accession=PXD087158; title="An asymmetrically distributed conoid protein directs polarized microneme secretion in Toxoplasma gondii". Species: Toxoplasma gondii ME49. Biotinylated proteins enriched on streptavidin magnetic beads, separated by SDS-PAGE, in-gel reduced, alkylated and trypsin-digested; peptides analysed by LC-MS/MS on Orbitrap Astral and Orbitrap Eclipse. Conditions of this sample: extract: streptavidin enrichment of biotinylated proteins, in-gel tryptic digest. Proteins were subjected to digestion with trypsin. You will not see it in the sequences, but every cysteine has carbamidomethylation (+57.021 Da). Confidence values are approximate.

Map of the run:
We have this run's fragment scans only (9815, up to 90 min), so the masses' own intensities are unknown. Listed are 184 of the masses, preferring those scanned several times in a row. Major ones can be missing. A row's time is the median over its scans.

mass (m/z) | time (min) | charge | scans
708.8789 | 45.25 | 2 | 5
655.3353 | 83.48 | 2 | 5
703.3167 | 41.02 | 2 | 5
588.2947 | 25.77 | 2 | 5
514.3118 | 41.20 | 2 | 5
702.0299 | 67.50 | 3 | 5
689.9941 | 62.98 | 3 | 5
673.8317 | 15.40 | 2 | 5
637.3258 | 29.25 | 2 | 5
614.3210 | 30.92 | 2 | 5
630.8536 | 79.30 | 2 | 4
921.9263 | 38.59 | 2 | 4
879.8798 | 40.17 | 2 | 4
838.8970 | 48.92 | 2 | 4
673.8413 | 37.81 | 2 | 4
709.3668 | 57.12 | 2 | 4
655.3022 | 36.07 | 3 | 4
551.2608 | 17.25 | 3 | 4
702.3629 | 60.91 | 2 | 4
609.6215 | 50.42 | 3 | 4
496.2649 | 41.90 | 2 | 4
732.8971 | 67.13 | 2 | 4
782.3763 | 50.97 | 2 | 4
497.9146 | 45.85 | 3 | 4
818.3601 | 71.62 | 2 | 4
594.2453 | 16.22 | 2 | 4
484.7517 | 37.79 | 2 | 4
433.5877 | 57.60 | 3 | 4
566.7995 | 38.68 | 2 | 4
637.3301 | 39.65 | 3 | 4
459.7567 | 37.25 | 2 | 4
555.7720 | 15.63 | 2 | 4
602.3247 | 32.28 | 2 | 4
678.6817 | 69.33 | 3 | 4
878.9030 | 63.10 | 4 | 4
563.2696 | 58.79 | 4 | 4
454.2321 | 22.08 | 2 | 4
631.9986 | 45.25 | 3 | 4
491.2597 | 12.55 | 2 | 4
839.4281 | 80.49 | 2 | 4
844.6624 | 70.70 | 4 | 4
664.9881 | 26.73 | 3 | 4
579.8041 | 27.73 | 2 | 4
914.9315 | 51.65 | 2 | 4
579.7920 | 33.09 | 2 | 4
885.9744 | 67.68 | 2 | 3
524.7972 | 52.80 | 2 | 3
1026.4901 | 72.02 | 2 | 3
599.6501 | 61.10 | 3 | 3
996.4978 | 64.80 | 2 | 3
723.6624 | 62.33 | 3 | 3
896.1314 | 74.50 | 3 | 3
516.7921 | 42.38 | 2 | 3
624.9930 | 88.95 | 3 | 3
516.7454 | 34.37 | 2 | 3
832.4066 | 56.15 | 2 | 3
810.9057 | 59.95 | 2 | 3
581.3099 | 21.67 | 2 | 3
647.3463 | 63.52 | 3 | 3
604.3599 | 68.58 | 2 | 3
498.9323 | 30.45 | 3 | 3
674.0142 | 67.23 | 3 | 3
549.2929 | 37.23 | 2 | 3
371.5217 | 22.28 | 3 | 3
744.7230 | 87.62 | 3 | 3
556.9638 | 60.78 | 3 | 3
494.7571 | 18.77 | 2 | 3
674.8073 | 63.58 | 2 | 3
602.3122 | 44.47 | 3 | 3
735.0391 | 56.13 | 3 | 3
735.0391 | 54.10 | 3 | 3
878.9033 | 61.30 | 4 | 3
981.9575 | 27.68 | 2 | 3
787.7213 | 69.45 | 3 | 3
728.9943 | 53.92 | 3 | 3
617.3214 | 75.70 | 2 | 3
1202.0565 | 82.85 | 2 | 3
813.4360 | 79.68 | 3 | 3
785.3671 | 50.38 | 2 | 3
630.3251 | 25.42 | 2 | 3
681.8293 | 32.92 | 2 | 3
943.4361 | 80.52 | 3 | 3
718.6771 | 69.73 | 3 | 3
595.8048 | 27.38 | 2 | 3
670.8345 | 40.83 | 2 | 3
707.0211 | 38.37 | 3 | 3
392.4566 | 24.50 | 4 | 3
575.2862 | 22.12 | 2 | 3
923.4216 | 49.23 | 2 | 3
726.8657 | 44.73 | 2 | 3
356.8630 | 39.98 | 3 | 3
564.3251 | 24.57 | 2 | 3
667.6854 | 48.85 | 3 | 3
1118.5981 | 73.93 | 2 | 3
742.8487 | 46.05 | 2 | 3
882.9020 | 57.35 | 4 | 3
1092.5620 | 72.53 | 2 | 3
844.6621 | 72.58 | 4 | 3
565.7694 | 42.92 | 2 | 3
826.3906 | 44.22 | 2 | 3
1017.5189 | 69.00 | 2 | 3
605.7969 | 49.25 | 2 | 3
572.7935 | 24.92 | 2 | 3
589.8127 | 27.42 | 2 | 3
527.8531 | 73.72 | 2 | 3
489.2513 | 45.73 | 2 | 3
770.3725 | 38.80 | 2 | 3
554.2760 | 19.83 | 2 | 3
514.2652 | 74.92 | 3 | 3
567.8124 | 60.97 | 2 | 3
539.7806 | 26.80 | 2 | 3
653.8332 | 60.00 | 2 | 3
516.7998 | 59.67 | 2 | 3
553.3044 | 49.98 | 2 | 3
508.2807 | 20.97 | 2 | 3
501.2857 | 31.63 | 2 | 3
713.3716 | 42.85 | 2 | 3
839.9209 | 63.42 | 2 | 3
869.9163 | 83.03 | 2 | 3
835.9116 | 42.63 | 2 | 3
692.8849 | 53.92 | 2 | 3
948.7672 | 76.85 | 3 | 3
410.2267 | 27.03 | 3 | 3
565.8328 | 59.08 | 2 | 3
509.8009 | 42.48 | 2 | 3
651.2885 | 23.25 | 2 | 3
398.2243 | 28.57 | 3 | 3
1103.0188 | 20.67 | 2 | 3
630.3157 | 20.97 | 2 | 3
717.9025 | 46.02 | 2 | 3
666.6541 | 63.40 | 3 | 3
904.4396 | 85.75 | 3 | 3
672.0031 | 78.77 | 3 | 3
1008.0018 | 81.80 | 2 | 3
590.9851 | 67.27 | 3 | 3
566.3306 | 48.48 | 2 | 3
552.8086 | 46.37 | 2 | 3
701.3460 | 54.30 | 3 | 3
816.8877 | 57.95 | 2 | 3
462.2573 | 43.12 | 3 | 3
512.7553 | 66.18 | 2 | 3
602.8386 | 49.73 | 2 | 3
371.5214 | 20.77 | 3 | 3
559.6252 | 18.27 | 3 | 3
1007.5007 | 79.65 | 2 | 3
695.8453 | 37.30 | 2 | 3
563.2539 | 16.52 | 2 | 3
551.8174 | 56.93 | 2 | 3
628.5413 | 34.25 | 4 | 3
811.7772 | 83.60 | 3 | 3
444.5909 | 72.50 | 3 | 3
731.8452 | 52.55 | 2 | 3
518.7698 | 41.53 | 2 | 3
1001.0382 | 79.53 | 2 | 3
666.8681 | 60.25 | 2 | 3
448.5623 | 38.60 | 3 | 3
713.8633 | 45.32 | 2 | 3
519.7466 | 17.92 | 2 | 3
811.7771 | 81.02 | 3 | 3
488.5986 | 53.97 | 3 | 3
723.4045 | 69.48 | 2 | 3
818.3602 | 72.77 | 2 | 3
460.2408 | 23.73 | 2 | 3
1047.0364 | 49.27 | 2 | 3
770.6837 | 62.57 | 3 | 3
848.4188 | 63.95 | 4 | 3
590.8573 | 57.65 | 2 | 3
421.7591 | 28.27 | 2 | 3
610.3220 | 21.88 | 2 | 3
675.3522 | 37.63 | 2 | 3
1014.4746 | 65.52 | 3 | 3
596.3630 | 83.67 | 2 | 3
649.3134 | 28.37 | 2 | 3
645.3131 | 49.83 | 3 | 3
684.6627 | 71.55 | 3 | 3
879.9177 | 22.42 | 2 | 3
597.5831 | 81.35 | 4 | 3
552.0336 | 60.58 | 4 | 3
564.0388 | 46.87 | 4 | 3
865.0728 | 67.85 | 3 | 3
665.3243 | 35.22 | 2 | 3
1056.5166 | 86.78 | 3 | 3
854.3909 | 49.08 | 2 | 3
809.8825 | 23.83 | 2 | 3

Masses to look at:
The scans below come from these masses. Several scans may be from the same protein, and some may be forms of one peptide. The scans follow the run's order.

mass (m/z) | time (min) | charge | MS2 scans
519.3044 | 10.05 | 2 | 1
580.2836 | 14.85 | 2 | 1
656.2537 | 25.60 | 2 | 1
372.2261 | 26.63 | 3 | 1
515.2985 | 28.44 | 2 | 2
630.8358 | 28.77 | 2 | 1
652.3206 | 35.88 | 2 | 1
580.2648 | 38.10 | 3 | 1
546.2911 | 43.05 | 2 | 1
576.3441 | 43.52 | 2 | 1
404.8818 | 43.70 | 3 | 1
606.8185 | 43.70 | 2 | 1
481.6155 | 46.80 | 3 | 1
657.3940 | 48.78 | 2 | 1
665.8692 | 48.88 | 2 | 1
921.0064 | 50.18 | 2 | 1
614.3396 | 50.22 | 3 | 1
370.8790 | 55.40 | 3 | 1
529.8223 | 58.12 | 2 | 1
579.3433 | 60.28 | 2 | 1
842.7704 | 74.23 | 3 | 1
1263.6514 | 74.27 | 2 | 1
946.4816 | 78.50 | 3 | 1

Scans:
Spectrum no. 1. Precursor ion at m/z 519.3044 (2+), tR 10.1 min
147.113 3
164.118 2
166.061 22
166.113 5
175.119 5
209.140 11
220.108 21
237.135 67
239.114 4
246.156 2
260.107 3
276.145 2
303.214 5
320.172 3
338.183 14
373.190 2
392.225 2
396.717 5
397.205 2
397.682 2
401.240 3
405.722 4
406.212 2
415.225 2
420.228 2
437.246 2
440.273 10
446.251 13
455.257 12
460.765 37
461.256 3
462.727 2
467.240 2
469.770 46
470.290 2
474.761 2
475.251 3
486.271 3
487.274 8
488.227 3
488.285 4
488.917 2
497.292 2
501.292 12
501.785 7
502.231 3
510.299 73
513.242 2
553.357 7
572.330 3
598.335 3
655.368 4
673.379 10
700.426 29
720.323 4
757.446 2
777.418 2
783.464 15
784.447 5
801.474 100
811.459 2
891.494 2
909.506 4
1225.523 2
Matched peaks: {"147.113": "y1", "303.214": "y2", "440.273": "y3", "553.357": "y4", "700.426": "y5", "801.474": "y6", "401.240": "y6 2+", "469.770": "y7 2+", "237.135": "b2", "338.183": "b3", "598.335": "b5", "891.494": "b7", "446.251": "b7 2+", "783.464": "y6-H2O", "784.447": "y6-NH3", "460.765": "y7-H2O 2+", "461.256": "y7-NH3 2+", "320.172": "b3-H2O", "467.240": "b4-H2O", "437.246": "b7-H2O 2+", "209.140": "a2", "510.299": "precursor-H2O 2+", "239.114": "internal-HT"}
Proposed peptides:
1) VHTFIHRK	99%
Protein: Ribosomal protein RPL24 (TGRH88_028180, A0A7J6K9H7)

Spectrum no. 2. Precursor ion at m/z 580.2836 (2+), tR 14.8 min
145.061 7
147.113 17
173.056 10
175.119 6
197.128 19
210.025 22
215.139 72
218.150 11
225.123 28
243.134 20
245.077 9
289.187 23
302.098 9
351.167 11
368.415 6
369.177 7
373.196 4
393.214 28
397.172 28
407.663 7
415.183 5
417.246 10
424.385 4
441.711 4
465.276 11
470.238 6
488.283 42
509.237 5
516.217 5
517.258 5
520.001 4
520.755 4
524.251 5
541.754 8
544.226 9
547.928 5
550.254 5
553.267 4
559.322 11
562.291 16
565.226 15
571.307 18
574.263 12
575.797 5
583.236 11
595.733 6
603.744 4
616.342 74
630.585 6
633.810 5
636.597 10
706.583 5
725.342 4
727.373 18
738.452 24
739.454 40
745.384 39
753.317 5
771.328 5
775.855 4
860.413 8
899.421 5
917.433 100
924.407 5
Matched peaks: {"147.113": "y1", "218.150": "y2", "289.187": "y3", "417.246": "y4", "488.283": "y5", "559.322": "y6", "616.342": "y7", "745.384": "y8", "373.196": "y8 2+", "860.413": "y9", "917.433": "y10", "243.134": "b2", "415.183": "b4", "544.226": "b5", "727.373": "y8-H2O", "899.421": "y10-H2O", "225.123": "b2-H2O", "397.172": "b4-H2O", "583.236": "b6-H2O", "924.407": "b10-H2O", "215.139": "a2", "145.061": "internal-GD-CO", "173.056": "internal-GD", "245.077": "internal-DE", "302.098": "internal-GDE"}
Proposed peptides:
1) ELGDEGAAQAAK	99%
Protein: DnaK family protein (TGME49_226830, S8F106)

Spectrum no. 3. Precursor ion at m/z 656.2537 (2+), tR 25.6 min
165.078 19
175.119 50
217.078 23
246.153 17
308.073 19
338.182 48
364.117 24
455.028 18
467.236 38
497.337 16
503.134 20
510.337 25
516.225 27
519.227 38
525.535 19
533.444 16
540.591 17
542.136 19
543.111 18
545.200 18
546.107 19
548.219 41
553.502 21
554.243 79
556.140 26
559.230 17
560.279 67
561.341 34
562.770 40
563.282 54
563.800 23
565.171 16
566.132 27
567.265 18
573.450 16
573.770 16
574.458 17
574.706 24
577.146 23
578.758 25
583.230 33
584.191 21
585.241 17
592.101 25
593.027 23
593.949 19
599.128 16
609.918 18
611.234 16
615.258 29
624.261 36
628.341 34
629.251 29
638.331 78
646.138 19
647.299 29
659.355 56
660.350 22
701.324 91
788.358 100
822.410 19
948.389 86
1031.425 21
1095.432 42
Matched peaks: {"175.119": "y1", "338.182": "y2", "701.324": "y5", "788.358": "y6", "948.389": "y7", "1095.432": "y8", "548.219": "y8 2+", "364.117": "b3", "1031.425": "y8-CH4SO"}
Proposed peptides:
1) TDM(ox)CSFSEYR	99%
Protein: Ribosomal protein RPL24 (TGRH88_028180, A0A7J6K9H7)

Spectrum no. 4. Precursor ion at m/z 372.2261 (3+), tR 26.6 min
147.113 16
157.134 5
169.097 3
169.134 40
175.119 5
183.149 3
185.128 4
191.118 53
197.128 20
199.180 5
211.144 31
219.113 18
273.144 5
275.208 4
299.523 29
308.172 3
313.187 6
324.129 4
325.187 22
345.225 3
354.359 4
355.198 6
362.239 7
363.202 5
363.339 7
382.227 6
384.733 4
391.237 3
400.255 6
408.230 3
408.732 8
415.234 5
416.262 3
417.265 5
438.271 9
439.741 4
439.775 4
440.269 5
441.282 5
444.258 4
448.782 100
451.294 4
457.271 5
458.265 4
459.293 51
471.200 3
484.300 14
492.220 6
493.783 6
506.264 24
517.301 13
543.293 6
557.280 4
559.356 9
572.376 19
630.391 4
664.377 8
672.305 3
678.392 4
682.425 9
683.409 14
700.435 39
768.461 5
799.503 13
Matched peaks: {"147.113": "y1", "275.208": "y2", "362.239": "y3", "459.293": "y4", "572.376": "y5", "700.435": "y6", "799.503": "y7", "400.255": "y7 2+", "448.782": "y8 2+", "299.523": "y8 3+", "484.300": "y9 2+", "219.113": "b2", "415.234": "b4", "543.293": "b5", "441.282": "y4-H2O", "682.425": "y6-H2O", "683.409": "y6-NH3", "439.775": "y8-H2O 2+", "440.269": "y8-NH3 2+", "191.118": "a2", "169.097": "internal-AP", "169.134": "internal-PV-CO", "183.149": "internal-LP-CO", "197.128": "internal-PV", "211.144": "internal-LP", "313.187": "internal-PSK", "325.187": "internal-PVQ", "438.271": "internal-PVQL"}
Proposed peptides:
1) FAPVQLPSKK	99%
Protein: DnaK family protein (TGME49_226830, S8F106)
Likely interfering peptide: AHDFPEAVAR (3+, m/z 371.52): y1 175.119, b3 324.129, y3 345.225, y4 416.262, b4 471.200

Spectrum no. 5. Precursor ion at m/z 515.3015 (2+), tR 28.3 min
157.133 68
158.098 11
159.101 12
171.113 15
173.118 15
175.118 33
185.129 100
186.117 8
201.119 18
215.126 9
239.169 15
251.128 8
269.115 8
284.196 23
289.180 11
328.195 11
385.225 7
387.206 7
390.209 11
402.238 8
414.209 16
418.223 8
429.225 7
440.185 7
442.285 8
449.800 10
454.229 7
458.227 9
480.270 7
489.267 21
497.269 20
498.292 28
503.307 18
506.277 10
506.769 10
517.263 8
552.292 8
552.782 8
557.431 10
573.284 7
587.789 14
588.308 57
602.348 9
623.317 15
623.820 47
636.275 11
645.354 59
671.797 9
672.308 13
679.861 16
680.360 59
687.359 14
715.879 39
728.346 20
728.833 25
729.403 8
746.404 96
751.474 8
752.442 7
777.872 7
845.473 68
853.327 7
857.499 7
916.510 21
Matched peaks: {"418.223": "y4", "489.267": "y5", "645.354": "y7", "746.404": "y8", "845.473": "y9", "916.510": "y10", "185.129": "b2", "284.196": "b3", "157.133": "a2"}
Proposed peptides:
1) LAVTGVAEAAK	99%
Protein: DnaK family protein (TGME49_226830, S8F106)

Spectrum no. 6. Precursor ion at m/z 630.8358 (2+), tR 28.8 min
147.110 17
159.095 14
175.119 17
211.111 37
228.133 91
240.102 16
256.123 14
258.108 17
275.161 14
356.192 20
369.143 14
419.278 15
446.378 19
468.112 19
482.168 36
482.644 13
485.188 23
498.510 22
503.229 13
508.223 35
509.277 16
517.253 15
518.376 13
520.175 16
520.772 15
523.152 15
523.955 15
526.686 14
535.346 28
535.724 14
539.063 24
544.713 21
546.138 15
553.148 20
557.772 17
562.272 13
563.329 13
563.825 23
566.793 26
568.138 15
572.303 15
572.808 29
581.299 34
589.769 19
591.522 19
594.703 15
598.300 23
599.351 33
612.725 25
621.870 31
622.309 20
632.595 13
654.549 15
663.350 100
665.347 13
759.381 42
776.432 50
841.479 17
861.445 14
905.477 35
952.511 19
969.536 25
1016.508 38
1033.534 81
Matched peaks: {"147.110": "y1", "663.350": "y7", "776.432": "y8", "905.477": "y9", "1033.534": "y10", "581.299": "y11 2+", "228.133": "b2", "356.192": "b3", "599.351": "y7-CH4SO", "841.479": "y9-CH4SO", "969.536": "y10-CH4SO", "1016.508": "y10-NH3", "211.111": "b2-NH3"}
Proposed peptides:
1) VQQELGALM(ox)GAK	99%
Protein: DnaK family protein (TGME49_226830, S8F106)

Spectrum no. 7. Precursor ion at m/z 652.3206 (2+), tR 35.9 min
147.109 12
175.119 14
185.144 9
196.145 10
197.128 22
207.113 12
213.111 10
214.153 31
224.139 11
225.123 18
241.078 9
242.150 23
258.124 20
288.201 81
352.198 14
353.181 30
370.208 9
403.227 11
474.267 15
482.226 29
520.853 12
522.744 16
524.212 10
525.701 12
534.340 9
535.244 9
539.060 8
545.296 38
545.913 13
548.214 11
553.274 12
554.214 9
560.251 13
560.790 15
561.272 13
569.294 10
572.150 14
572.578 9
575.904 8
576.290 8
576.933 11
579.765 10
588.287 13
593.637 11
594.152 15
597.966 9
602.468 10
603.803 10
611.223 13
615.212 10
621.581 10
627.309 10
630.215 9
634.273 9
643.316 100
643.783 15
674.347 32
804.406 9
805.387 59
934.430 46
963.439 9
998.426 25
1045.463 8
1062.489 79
Matched peaks: {"175.119": "y1", "288.201": "y2", "403.227": "y3", "474.267": "y4", "674.347": "y6", "805.387": "y7", "934.430": "y8", "1062.489": "y9", "588.287": "y10 2+", "242.150": "b2", "370.208": "b3", "1045.463": "y9-NH3", "522.744": "y9-H2O 2+", "224.139": "b2-H2O", "225.123": "b2-NH3", "352.198": "b3-H2O", "353.181": "b3-NH3", "482.226": "b4-NH3", "998.426": "b9-H2O", "214.153": "a2", "643.316": "precursor-H2O 2+"}
Proposed peptides:
1) QLQEMEAADLR	99%
Protein: DnaK family protein (TGME49_226830, S8F106)

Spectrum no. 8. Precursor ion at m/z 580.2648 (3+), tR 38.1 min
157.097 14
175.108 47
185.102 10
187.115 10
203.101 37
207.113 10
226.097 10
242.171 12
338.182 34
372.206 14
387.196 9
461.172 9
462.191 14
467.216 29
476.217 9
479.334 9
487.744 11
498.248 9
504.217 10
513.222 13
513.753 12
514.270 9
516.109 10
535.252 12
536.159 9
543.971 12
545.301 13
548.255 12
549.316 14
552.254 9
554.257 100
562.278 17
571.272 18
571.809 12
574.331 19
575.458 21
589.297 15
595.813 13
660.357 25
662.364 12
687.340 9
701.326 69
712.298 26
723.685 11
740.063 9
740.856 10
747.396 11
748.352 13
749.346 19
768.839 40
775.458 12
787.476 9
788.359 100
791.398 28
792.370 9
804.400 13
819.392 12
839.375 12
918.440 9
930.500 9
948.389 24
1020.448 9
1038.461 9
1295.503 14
Compared with scan 3, this peptide measures about 427.28 Da heavier. The peaks in common include scan 3's y2, y5, y6 and y7. Moved by the same mass: scan 3's b3 to 791.398 (b7 here).
Matched peaks: {"338.182": "y2", "554.257": "y4", "701.326": "y5", "788.359": "y6", "948.389": "y7", "1295.503": "y10", "712.298": "y11 2+", "768.839": "y12 2+", "203.101": "b2", "660.357": "b6", "791.398": "b7", "476.217": "b8 2+", "1038.461": "b9", "387.196": "b7-H2O 2+", "1020.448": "b9-H2O", "175.108": "a2"}
Proposed peptides:
1) TTIKTDMCSFSEYR	99%
Protein: Ribosomal protein RPL24 (TGRH88_028180, A0A7J6K9H7)

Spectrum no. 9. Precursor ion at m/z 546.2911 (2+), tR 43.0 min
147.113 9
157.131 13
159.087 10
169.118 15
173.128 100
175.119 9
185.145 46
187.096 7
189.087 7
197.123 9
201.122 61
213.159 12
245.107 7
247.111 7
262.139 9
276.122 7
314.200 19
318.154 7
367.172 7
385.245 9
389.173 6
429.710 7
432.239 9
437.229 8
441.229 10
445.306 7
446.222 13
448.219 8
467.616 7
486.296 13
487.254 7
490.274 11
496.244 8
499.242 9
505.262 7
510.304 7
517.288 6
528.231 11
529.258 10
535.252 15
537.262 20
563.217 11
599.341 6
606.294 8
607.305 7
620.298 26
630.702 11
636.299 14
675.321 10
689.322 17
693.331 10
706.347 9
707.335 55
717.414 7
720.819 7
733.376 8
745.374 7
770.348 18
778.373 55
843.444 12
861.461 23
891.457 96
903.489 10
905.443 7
Matched peaks: {"147.113": "y1", "262.139": "y2", "448.219": "y3", "535.252": "y4", "636.299": "y5", "707.335": "y6", "778.373": "y7", "891.457": "y8", "201.122": "b2", "385.245": "b4", "689.322": "y6-H2O", "437.229": "y8-H2O 2+", "173.128": "a2", "189.087": "internal-TS"}
Proposed peptides:
1) SILAATSWDK	99%
Protein: Mitotic checkpoint protein, BUB3 family protein (TGME49_245470, A0A125YYJ8)

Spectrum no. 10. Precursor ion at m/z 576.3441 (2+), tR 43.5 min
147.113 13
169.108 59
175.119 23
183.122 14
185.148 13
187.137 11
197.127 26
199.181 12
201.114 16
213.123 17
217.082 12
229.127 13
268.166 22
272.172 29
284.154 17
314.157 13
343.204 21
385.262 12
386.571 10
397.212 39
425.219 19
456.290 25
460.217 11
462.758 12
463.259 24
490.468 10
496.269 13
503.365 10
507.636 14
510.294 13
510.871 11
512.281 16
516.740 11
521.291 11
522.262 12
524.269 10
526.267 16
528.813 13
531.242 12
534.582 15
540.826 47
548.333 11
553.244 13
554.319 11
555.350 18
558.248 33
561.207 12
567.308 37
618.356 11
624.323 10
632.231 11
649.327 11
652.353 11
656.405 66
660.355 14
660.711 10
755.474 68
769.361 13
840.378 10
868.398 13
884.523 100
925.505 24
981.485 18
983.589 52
Matched peaks: {"175.119": "y1", "272.172": "y2", "343.204": "y3", "456.290": "y4", "656.405": "y6", "755.474": "y7", "884.523": "y8", "983.589": "y9", "540.826": "y10 2+", "268.166": "b3", "397.212": "b4", "496.269": "b5"}
Proposed peptides:
1) APVEVTVLAPR	99%
Protein: TRAPPC10/Trs130 N-terminal domain-containing protein (TGME49_227610, S8G6A7)

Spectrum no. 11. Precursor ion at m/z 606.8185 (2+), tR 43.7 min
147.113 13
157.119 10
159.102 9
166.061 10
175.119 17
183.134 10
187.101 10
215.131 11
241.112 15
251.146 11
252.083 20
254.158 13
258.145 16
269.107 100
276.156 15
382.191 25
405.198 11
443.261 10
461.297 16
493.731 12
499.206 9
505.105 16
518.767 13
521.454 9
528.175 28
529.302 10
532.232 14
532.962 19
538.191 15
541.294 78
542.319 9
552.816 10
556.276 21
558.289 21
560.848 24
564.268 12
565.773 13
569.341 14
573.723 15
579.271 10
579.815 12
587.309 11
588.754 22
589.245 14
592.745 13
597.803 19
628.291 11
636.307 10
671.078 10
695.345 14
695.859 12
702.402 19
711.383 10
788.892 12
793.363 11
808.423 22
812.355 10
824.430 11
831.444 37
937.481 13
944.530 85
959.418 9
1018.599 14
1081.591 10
Matched peaks: {"147.113": "y1", "276.156": "y2", "405.198": "y3", "702.402": "y6", "831.444": "y7", "944.530": "y8", "1081.591": "y9", "541.294": "y9 2+", "269.107": "b2", "382.191": "b3", "937.481": "b8", "258.145": "y2-H2O", "241.112": "a2"}
Proposed peptides:
1) MHLEALLEEK	99%
Protein: DnaK family protein (TGME49_226830, S8F106)

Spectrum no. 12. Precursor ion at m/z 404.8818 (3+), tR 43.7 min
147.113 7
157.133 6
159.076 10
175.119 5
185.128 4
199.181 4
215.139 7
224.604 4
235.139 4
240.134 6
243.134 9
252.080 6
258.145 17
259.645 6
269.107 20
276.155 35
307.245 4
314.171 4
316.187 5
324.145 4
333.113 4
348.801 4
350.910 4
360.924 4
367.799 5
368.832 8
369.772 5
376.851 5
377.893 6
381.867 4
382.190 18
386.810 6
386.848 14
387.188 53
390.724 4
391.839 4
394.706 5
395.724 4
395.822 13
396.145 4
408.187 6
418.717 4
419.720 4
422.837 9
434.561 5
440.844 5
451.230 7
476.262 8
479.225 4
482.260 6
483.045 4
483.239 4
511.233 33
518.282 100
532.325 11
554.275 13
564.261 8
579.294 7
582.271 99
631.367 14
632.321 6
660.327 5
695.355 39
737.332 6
Same neutral mass as scan 11, at another charge and at about the same time. Shared peaks include scan 11's b2, b3, y1 and y2.
Matched peaks: {"147.113": "y1", "276.155": "y2", "518.282": "y4", "259.645": "y4 2+", "631.367": "y5", "316.187": "y5 2+", "269.107": "b2", "382.190": "b3", "511.233": "b4", "582.271": "b5", "695.355": "b6", "258.145": "y2-H2O", "387.188": "y3-H2O", "564.261": "b5-H2O", "483.239": "a4", "554.275": "a5", "157.133": "internal-AL-CO", "185.128": "internal-AL", "215.139": "internal-LE-CO", "243.134": "internal-LE", "314.171": "internal-LEA", "451.230": "internal-HLEA"}
Proposed peptides:
1) MHLEALLEEK	99%
Protein: DnaK family protein (TGME49_226830, S8F106)

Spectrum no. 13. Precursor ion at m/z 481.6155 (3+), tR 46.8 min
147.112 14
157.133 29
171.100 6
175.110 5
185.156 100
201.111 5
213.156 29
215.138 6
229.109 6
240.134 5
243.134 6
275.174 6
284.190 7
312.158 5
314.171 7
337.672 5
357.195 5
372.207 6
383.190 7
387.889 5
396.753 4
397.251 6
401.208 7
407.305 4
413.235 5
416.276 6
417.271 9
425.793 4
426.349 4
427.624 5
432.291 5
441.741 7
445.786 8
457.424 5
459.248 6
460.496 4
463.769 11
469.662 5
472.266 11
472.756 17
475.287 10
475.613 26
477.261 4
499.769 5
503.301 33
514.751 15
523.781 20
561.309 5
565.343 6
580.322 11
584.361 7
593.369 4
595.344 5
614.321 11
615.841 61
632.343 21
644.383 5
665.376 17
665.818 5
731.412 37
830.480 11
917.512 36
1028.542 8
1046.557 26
Matched peaks: {"147.112": "y1", "503.301": "y4", "632.343": "y5", "731.412": "y6", "830.480": "y7", "917.512": "y8", "1046.557": "y9", "523.781": "y9 2+", "580.322": "y10 2+", "615.841": "y11 2+", "665.376": "y12 2+", "1028.542": "y9-H2O", "595.344": "b6-H2O", "475.613": "precursor-H2O 3+", "215.138": "internal-LE-CO", "243.134": "internal-LE", "314.171": "internal-ALE", "357.195": "internal-PMK"}
Proposed peptides:
1) LVALESVVEPMKK	99%
Protein: DnaK family protein (TGME49_226830, S8F106)

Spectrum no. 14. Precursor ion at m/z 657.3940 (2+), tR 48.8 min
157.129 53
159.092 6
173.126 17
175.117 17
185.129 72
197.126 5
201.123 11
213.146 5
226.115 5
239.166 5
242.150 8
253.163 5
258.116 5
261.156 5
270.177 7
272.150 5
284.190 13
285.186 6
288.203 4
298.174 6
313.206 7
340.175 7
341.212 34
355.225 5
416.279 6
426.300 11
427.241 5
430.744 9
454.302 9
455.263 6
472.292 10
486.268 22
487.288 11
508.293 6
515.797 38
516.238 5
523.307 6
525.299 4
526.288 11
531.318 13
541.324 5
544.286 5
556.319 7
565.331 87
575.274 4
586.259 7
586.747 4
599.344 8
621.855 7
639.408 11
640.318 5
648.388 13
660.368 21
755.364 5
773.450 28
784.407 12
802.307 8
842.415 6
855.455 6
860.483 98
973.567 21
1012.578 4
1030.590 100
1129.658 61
Matched peaks: {"175.117": "y1", "531.318": "y4", "660.368": "y5", "773.450": "y6", "860.483": "y7", "430.744": "y7 2+", "973.567": "y8", "487.288": "y8 2+", "1030.590": "y9", "515.797": "y9 2+", "1129.658": "y10", "565.331": "y10 2+", "185.129": "b2", "454.302": "b5", "1012.578": "y9-H2O", "556.319": "y10-H2O 2+", "648.388": "precursor-H2O 2+", "201.123": "internal-LS"}
Proposed peptides:
1) AIVGLSLEDIKR	99%
Protein: Ribosomal protein RPL24 (TGRH88_028180, A0A7J6K9H7)

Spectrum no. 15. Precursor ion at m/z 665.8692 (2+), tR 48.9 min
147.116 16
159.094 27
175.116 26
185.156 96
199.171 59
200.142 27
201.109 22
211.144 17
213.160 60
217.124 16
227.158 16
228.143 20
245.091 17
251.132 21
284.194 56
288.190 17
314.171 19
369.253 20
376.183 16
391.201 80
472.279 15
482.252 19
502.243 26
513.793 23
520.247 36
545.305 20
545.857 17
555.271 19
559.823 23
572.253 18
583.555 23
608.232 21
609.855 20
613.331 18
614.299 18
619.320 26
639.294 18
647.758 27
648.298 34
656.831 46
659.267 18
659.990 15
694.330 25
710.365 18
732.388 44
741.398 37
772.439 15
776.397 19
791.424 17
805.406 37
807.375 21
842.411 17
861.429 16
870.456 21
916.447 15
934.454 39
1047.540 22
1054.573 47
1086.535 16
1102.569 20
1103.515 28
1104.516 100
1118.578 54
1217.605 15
Relative to scan 13, this peptide measures about 112.10 Da lighter. Shifted by that mass: scan 13's y4 to 391.201 (y3 here), y5 to 520.247 (y4 here), y6 to 619.320 (y5 here), y8 to 805.406 (y7 here), y9 to 934.454 (y8 here).
Matched peaks: {"391.201": "y3", "520.247": "y4", "619.320": "y5", "805.406": "y7", "934.454": "y8", "1047.540": "y9", "1118.578": "y10", "213.160": "b2", "284.194": "b3", "870.456": "y8-CH4SO", "916.447": "y8-H2O", "1054.573": "y10-CH4SO", "314.171": "internal-ALE"}
Proposed peptides:
1) LVALESVVEPM(ox)K	99%
Protein: DnaK family protein (TGME49_226830, S8F106)

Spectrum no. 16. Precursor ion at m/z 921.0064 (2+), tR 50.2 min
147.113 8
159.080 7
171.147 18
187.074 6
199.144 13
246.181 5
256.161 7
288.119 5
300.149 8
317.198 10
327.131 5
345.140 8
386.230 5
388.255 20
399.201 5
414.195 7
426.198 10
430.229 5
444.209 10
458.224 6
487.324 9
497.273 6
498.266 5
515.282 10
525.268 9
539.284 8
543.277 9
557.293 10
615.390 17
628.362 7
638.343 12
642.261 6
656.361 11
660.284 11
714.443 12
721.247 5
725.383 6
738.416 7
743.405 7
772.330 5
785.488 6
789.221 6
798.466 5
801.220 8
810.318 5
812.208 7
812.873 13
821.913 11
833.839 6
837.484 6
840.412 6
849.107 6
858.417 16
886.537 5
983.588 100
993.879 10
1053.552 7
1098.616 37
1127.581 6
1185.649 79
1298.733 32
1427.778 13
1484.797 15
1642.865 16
Matched peaks: {"147.113": "y1", "246.181": "y2", "388.255": "y4", "487.324": "y5", "785.488": "y8", "886.537": "y9", "983.588": "y10", "1098.616": "y11", "1185.649": "y12", "1298.733": "y13", "1427.778": "y14", "1484.797": "y15", "1642.865": "y17", "199.144": "b2", "543.277": "b6", "656.361": "b7", "858.417": "b9", "525.268": "b6-H2O", "725.383": "b8-H2O", "840.412": "b9-H2O", "171.147": "a2", "515.282": "a6", "288.119": "internal-TGE", "345.140": "internal-GTGE", "497.273": "internal-PTAVQ"}
Proposed peptides:
1) VVGTGELSDPTAVQVAAVK	99%
Protein: Uncharacterized protein (TGME49_231160, A0A125YPL6)

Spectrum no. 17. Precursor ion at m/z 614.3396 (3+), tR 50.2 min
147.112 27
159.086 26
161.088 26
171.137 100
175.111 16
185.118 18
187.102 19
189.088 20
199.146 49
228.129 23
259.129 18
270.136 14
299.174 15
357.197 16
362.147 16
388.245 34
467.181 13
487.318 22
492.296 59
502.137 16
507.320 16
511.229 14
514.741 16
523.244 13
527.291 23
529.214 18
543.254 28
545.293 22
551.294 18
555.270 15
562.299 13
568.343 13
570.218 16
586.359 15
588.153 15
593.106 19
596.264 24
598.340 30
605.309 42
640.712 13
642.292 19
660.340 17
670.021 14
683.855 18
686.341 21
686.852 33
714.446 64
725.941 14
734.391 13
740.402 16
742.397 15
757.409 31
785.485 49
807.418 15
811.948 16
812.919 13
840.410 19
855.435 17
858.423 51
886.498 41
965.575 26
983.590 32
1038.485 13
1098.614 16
The same neutral mass as scan 16, in a different charge state and at about the same time. The peaks in common include scan 16's b2, b9, y1, y5, y8, y10 and y11.
Matched peaks: {"147.112": "y1", "487.318": "y5", "714.446": "y7", "785.485": "y8", "983.590": "y10", "492.296": "y10 2+", "1098.614": "y11", "199.146": "b2", "858.423": "b9", "965.575": "y10-H2O", "734.391": "y15-NH3 2+", "812.919": "y17-H2O 2+", "840.410": "b9-H2O"}
Proposed peptides:
1) VVGTGELSDPTAVQVAAVK	90%
Protein: Uncharacterized protein (TGME49_231160, A0A125YPL6)

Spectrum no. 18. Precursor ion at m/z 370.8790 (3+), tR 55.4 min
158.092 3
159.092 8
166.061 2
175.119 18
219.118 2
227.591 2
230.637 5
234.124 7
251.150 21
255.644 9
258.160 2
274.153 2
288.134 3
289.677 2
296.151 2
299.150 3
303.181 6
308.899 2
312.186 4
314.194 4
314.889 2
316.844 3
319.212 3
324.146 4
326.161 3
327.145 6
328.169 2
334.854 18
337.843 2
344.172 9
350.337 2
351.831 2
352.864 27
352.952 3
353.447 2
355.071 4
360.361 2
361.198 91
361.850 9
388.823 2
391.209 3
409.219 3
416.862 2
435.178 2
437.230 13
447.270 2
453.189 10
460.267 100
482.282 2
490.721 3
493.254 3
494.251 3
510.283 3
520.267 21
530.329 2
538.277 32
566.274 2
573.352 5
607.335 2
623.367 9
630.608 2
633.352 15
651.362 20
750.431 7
Matched peaks: {"175.119": "y1", "361.198": "y2", "460.267": "y3", "230.637": "y3 2+", "573.352": "y4", "251.150": "b2", "437.230": "b3", "219.118": "b3 2+", "538.277": "b4", "651.362": "b5", "750.431": "b6", "158.092": "y1-NH3", "344.172": "y2-NH3", "520.267": "b4-H2O", "633.352": "b5-H2O", "510.283": "a4", "623.367": "a5", "288.134": "internal-WT", "296.151": "internal-HW-CO", "324.146": "internal-HW", "159.092": "immonium W"}
Proposed peptides:
1) LHWTLVWR	99%
Protein: Ribosomal protein RPL24 (TGRH88_028180, A0A7J6K9H7)

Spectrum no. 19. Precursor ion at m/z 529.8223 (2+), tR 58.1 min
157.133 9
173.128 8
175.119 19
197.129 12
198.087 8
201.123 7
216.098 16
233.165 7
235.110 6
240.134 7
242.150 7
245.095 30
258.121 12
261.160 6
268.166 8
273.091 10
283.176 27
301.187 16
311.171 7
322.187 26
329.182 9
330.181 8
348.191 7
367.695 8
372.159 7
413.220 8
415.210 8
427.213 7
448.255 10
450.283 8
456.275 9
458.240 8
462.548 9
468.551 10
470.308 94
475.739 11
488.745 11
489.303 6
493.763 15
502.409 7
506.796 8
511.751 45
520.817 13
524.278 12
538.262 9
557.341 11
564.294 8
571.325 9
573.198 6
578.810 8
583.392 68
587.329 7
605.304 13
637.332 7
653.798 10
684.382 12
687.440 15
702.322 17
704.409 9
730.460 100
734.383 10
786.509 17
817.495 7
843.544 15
Matched peaks: {"175.119": "y1", "470.308": "y4", "583.392": "y5", "730.460": "y6", "843.544": "y7", "216.098": "b3", "329.182": "b4", "198.087": "b3-H2O", "311.171": "b4-H2O", "458.240": "b5-H2O", "571.325": "b6-H2O", "301.187": "a4", "520.817": "precursor-H2O 2+", "330.181": "internal-SLF-H2O", "348.191": "internal-SLF"}
Proposed peptides:
1) AGSLFLPVVR	99%
Protein: TRAPPC10/Trs130 N-terminal domain-containing protein (TGME49_227610, S8G6A7)

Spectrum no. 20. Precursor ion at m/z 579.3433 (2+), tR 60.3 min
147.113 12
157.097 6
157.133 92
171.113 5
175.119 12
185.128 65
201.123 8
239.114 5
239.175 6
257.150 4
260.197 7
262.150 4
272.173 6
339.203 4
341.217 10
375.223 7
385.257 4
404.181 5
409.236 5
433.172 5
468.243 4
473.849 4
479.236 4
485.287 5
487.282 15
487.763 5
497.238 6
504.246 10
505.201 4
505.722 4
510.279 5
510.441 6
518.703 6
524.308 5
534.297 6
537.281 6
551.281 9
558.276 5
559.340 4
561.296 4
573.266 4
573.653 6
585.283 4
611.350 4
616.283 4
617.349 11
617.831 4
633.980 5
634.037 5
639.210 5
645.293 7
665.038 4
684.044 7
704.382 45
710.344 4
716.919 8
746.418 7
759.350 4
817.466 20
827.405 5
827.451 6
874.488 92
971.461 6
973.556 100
Against scan 14, the neutral mass is about 156.10 Da lighter. The peaks in common include that scan's b2. Shifted by that mass, divided by the ion's charge: scan 14's y4 to 375.223 (y3 here), y6 to 617.349 (y5 here), y7 to 704.382 (y6 here), y8 to 817.466 (y7 here), y8 2+ to 409.236 (y7 2+ here).
Matched peaks: {"147.113": "y1", "260.197": "y2", "375.223": "y3", "617.349": "y5", "704.382": "y6", "817.466": "y7", "409.236": "y7 2+", "874.488": "y8", "973.556": "y9", "487.282": "y9 2+", "185.128": "b2", "341.217": "b4", "157.133": "a2", "157.097": "internal-VG", "171.113": "internal-GL", "201.123": "internal-LS"}
Proposed peptides:
1) AIVGLSLEDIK	99%
Protein: Ribosomal protein RPL24 (TGRH88_028180, A0A7J6K9H7)

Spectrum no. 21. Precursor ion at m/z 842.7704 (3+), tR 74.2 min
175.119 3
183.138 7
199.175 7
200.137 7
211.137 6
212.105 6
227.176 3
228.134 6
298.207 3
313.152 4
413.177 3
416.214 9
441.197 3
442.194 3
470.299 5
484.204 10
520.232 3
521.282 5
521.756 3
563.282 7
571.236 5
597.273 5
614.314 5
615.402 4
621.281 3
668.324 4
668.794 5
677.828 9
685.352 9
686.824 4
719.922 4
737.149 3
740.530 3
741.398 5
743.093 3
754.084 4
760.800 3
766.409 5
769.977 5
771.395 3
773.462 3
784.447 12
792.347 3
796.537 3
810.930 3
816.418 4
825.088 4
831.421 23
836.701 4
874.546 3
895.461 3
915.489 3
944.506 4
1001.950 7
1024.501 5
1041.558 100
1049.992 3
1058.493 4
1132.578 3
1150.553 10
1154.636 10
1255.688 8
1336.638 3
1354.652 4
Matched peaks: {"175.119": "y1", "520.232": "y4", "621.281": "y5", "831.421": "y7", "416.214": "y7 2+", "944.506": "y8", "1041.558": "y9", "521.282": "y9 2+", "1154.636": "y10", "1255.688": "y11", "228.134": "b2", "614.314": "b6", "685.352": "b7", "484.204": "b5-NH3", "668.324": "b7-NH3", "766.409": "b8-H2O", "1024.501": "b10-H2O", "1354.652": "b13-H2O", "200.137": "a2"}
Proposed peptides:
1) QVSDALAVEETQTLPLPLTSEER	99%
Protein: DnaK family protein (TGME49_226830, S8F106)

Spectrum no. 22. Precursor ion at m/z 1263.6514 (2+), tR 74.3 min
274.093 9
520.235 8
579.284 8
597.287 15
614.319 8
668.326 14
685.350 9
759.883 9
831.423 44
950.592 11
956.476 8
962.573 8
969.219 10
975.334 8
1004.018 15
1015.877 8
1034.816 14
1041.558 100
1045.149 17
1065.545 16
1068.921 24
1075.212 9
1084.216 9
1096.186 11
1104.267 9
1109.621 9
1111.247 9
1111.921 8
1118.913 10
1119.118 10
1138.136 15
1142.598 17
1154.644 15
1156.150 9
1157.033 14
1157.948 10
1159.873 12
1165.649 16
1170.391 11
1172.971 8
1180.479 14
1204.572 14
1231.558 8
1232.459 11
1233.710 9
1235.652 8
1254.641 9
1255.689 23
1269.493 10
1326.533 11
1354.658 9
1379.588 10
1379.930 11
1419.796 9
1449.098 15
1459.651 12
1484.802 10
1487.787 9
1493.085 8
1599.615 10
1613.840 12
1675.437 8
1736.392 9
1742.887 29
The same neutral mass as scan 21, in a different charge state and at about the same time. The peaks in common include that scan's b6, b7, y4, y7, y9, y10 and y11.
Matched peaks: {"520.235": "y4", "831.423": "y7", "1041.558": "y9", "1154.644": "y10", "1255.689": "y11", "1484.802": "y13", "1613.840": "y14", "1742.887": "y15", "614.319": "b6", "685.350": "b7", "597.287": "b6-NH3", "668.326": "b7-NH3", "1354.658": "b13-H2O", "1254.641": "precursor-H2O 2+"}
Proposed peptides:
1) QVSDALAVEETQTLPLPLTSEER	90%
Protein: DnaK family protein (TGME49_226830, S8F106)

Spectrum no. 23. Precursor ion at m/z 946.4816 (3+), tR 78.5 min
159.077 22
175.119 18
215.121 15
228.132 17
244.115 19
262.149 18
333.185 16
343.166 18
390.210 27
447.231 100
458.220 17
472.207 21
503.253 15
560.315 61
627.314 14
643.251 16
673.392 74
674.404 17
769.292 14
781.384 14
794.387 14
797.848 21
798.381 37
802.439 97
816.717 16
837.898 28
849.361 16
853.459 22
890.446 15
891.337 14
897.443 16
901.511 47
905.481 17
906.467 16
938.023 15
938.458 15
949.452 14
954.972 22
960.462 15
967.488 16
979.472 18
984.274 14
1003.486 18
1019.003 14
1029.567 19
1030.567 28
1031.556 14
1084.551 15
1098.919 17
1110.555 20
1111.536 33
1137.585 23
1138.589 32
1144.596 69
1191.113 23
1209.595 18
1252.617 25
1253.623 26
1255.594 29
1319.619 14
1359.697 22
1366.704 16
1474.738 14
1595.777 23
Matched peaks: {"175.119": "y1", "262.149": "y2", "333.185": "y3", "390.210": "y4", "447.231": "y5", "560.315": "y6", "673.392": "y7", "802.439": "y8", "901.511": "y9", "1029.567": "y10", "1144.596": "y11", "159.077": "b2", "458.220": "b5", "967.488": "b10", "1137.585": "b12", "1252.617": "b13", "960.462": "b19-NH3 2+", "472.207": "internal-DQVE", "1138.589": "b12 M+1", "1253.623": "b13 M+1"}
Proposed peptides:
1) ASLDATLSHAGLDLNDVDQVELLGGASR	99%
Protein: DnaK family protein (TGME49_226830, S8F106)

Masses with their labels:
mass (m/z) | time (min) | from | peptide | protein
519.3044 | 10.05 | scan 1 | VHTFIHRK | Ribosomal protein RPL24 (A0A7J6K9H7)
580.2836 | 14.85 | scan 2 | ELGDEGAAQAAK | DnaK family protein (S8F106)
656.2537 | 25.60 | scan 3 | TDM(ox)CSFSEYR | Ribosomal protein RPL24 (A0A7J6K9H7)
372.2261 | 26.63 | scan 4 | FAPVQLPSKK | DnaK family protein (S8F106)
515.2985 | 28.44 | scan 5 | LAVTGVAEAAK | DnaK family protein (S8F106)
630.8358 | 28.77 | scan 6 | VQQELGALM(ox)GAK | DnaK family protein (S8F106)
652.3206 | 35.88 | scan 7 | QLQEMEAADLR | DnaK family protein (S8F106)
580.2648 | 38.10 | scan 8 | TTIKTDMCSFSEYR | Ribosomal protein RPL24 (A0A7J6K9H7)
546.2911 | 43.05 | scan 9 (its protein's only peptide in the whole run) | SILAATSWDK | Mitotic checkpoint protein, BUB3 family protein (A0A125YYJ8) (rests on one peptide)
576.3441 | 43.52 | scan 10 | APVEVTVLAPR | TRAPPC10/Trs130 N-terminal domain-containing protein (S8G6A7)
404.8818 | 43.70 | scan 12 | MHLEALLEEK | DnaK family protein (S8F106)
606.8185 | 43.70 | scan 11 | MHLEALLEEK | DnaK family protein (S8F106)
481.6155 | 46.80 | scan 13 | LVALESVVEPMKK | DnaK family protein (S8F106)
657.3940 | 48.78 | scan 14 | AIVGLSLEDIKR | Ribosomal protein RPL24 (A0A7J6K9H7)
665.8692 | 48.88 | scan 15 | LVALESVVEPM(ox)K | DnaK family protein (S8F106)
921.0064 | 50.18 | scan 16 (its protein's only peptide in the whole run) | VVGTGELSDPTAVQVAAVK | Uncharacterized protein (A0A125YPL6) (rests on one peptide)
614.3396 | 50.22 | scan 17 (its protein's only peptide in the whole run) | VVGTGELSDPTAVQVAAVK | Uncharacterized protein (A0A125YPL6) (rests on one peptide)
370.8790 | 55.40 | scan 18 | LHWTLVWR | Ribosomal protein RPL24 (A0A7J6K9H7)
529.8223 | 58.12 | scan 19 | AGSLFLPVVR | TRAPPC10/Trs130 N-terminal domain-containing protein (S8G6A7)
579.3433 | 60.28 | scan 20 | AIVGLSLEDIK | Ribosomal protein RPL24 (A0A7J6K9H7)
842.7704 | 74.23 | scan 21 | QVSDALAVEETQTLPLPLTSEER | DnaK family protein (S8F106)
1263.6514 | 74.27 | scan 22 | QVSDALAVEETQTLPLPLTSEER | DnaK family protein (S8F106)
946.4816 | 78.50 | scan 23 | ASLDATLSHAGLDLNDVDQVELLGGASR | DnaK family protein (S8F106)

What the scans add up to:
- Scans 1, 3, 8, 14, 18 and 20: 6 peptides of Ribosomal protein RPL24 (TGRH88_028180, A0A7J6K9H7). These scans cover residues 6-19, 35-42, 56-63 and 89-100 of its 155 residues.
- Scans 2, 4, 5, 6, 7, 11, 12, 13, 15, 21, 22 and 23: 10 peptides of DnaK family protein (TGME49_226830, S8F106). These scans cover residues 105-116, 292-301, 391-400, 408-435, 439-450, 557-567, 665-687, 693-703 and 769-781 of its 938 residues.
- Scans 10 and 19: 2 peptides of TRAPPC10/Trs130 N-terminal domain-containing protein (TGME49_227610, S8G6A7). These scans cover residues 3341-3351 and 3513-3522 of its 3648 residues.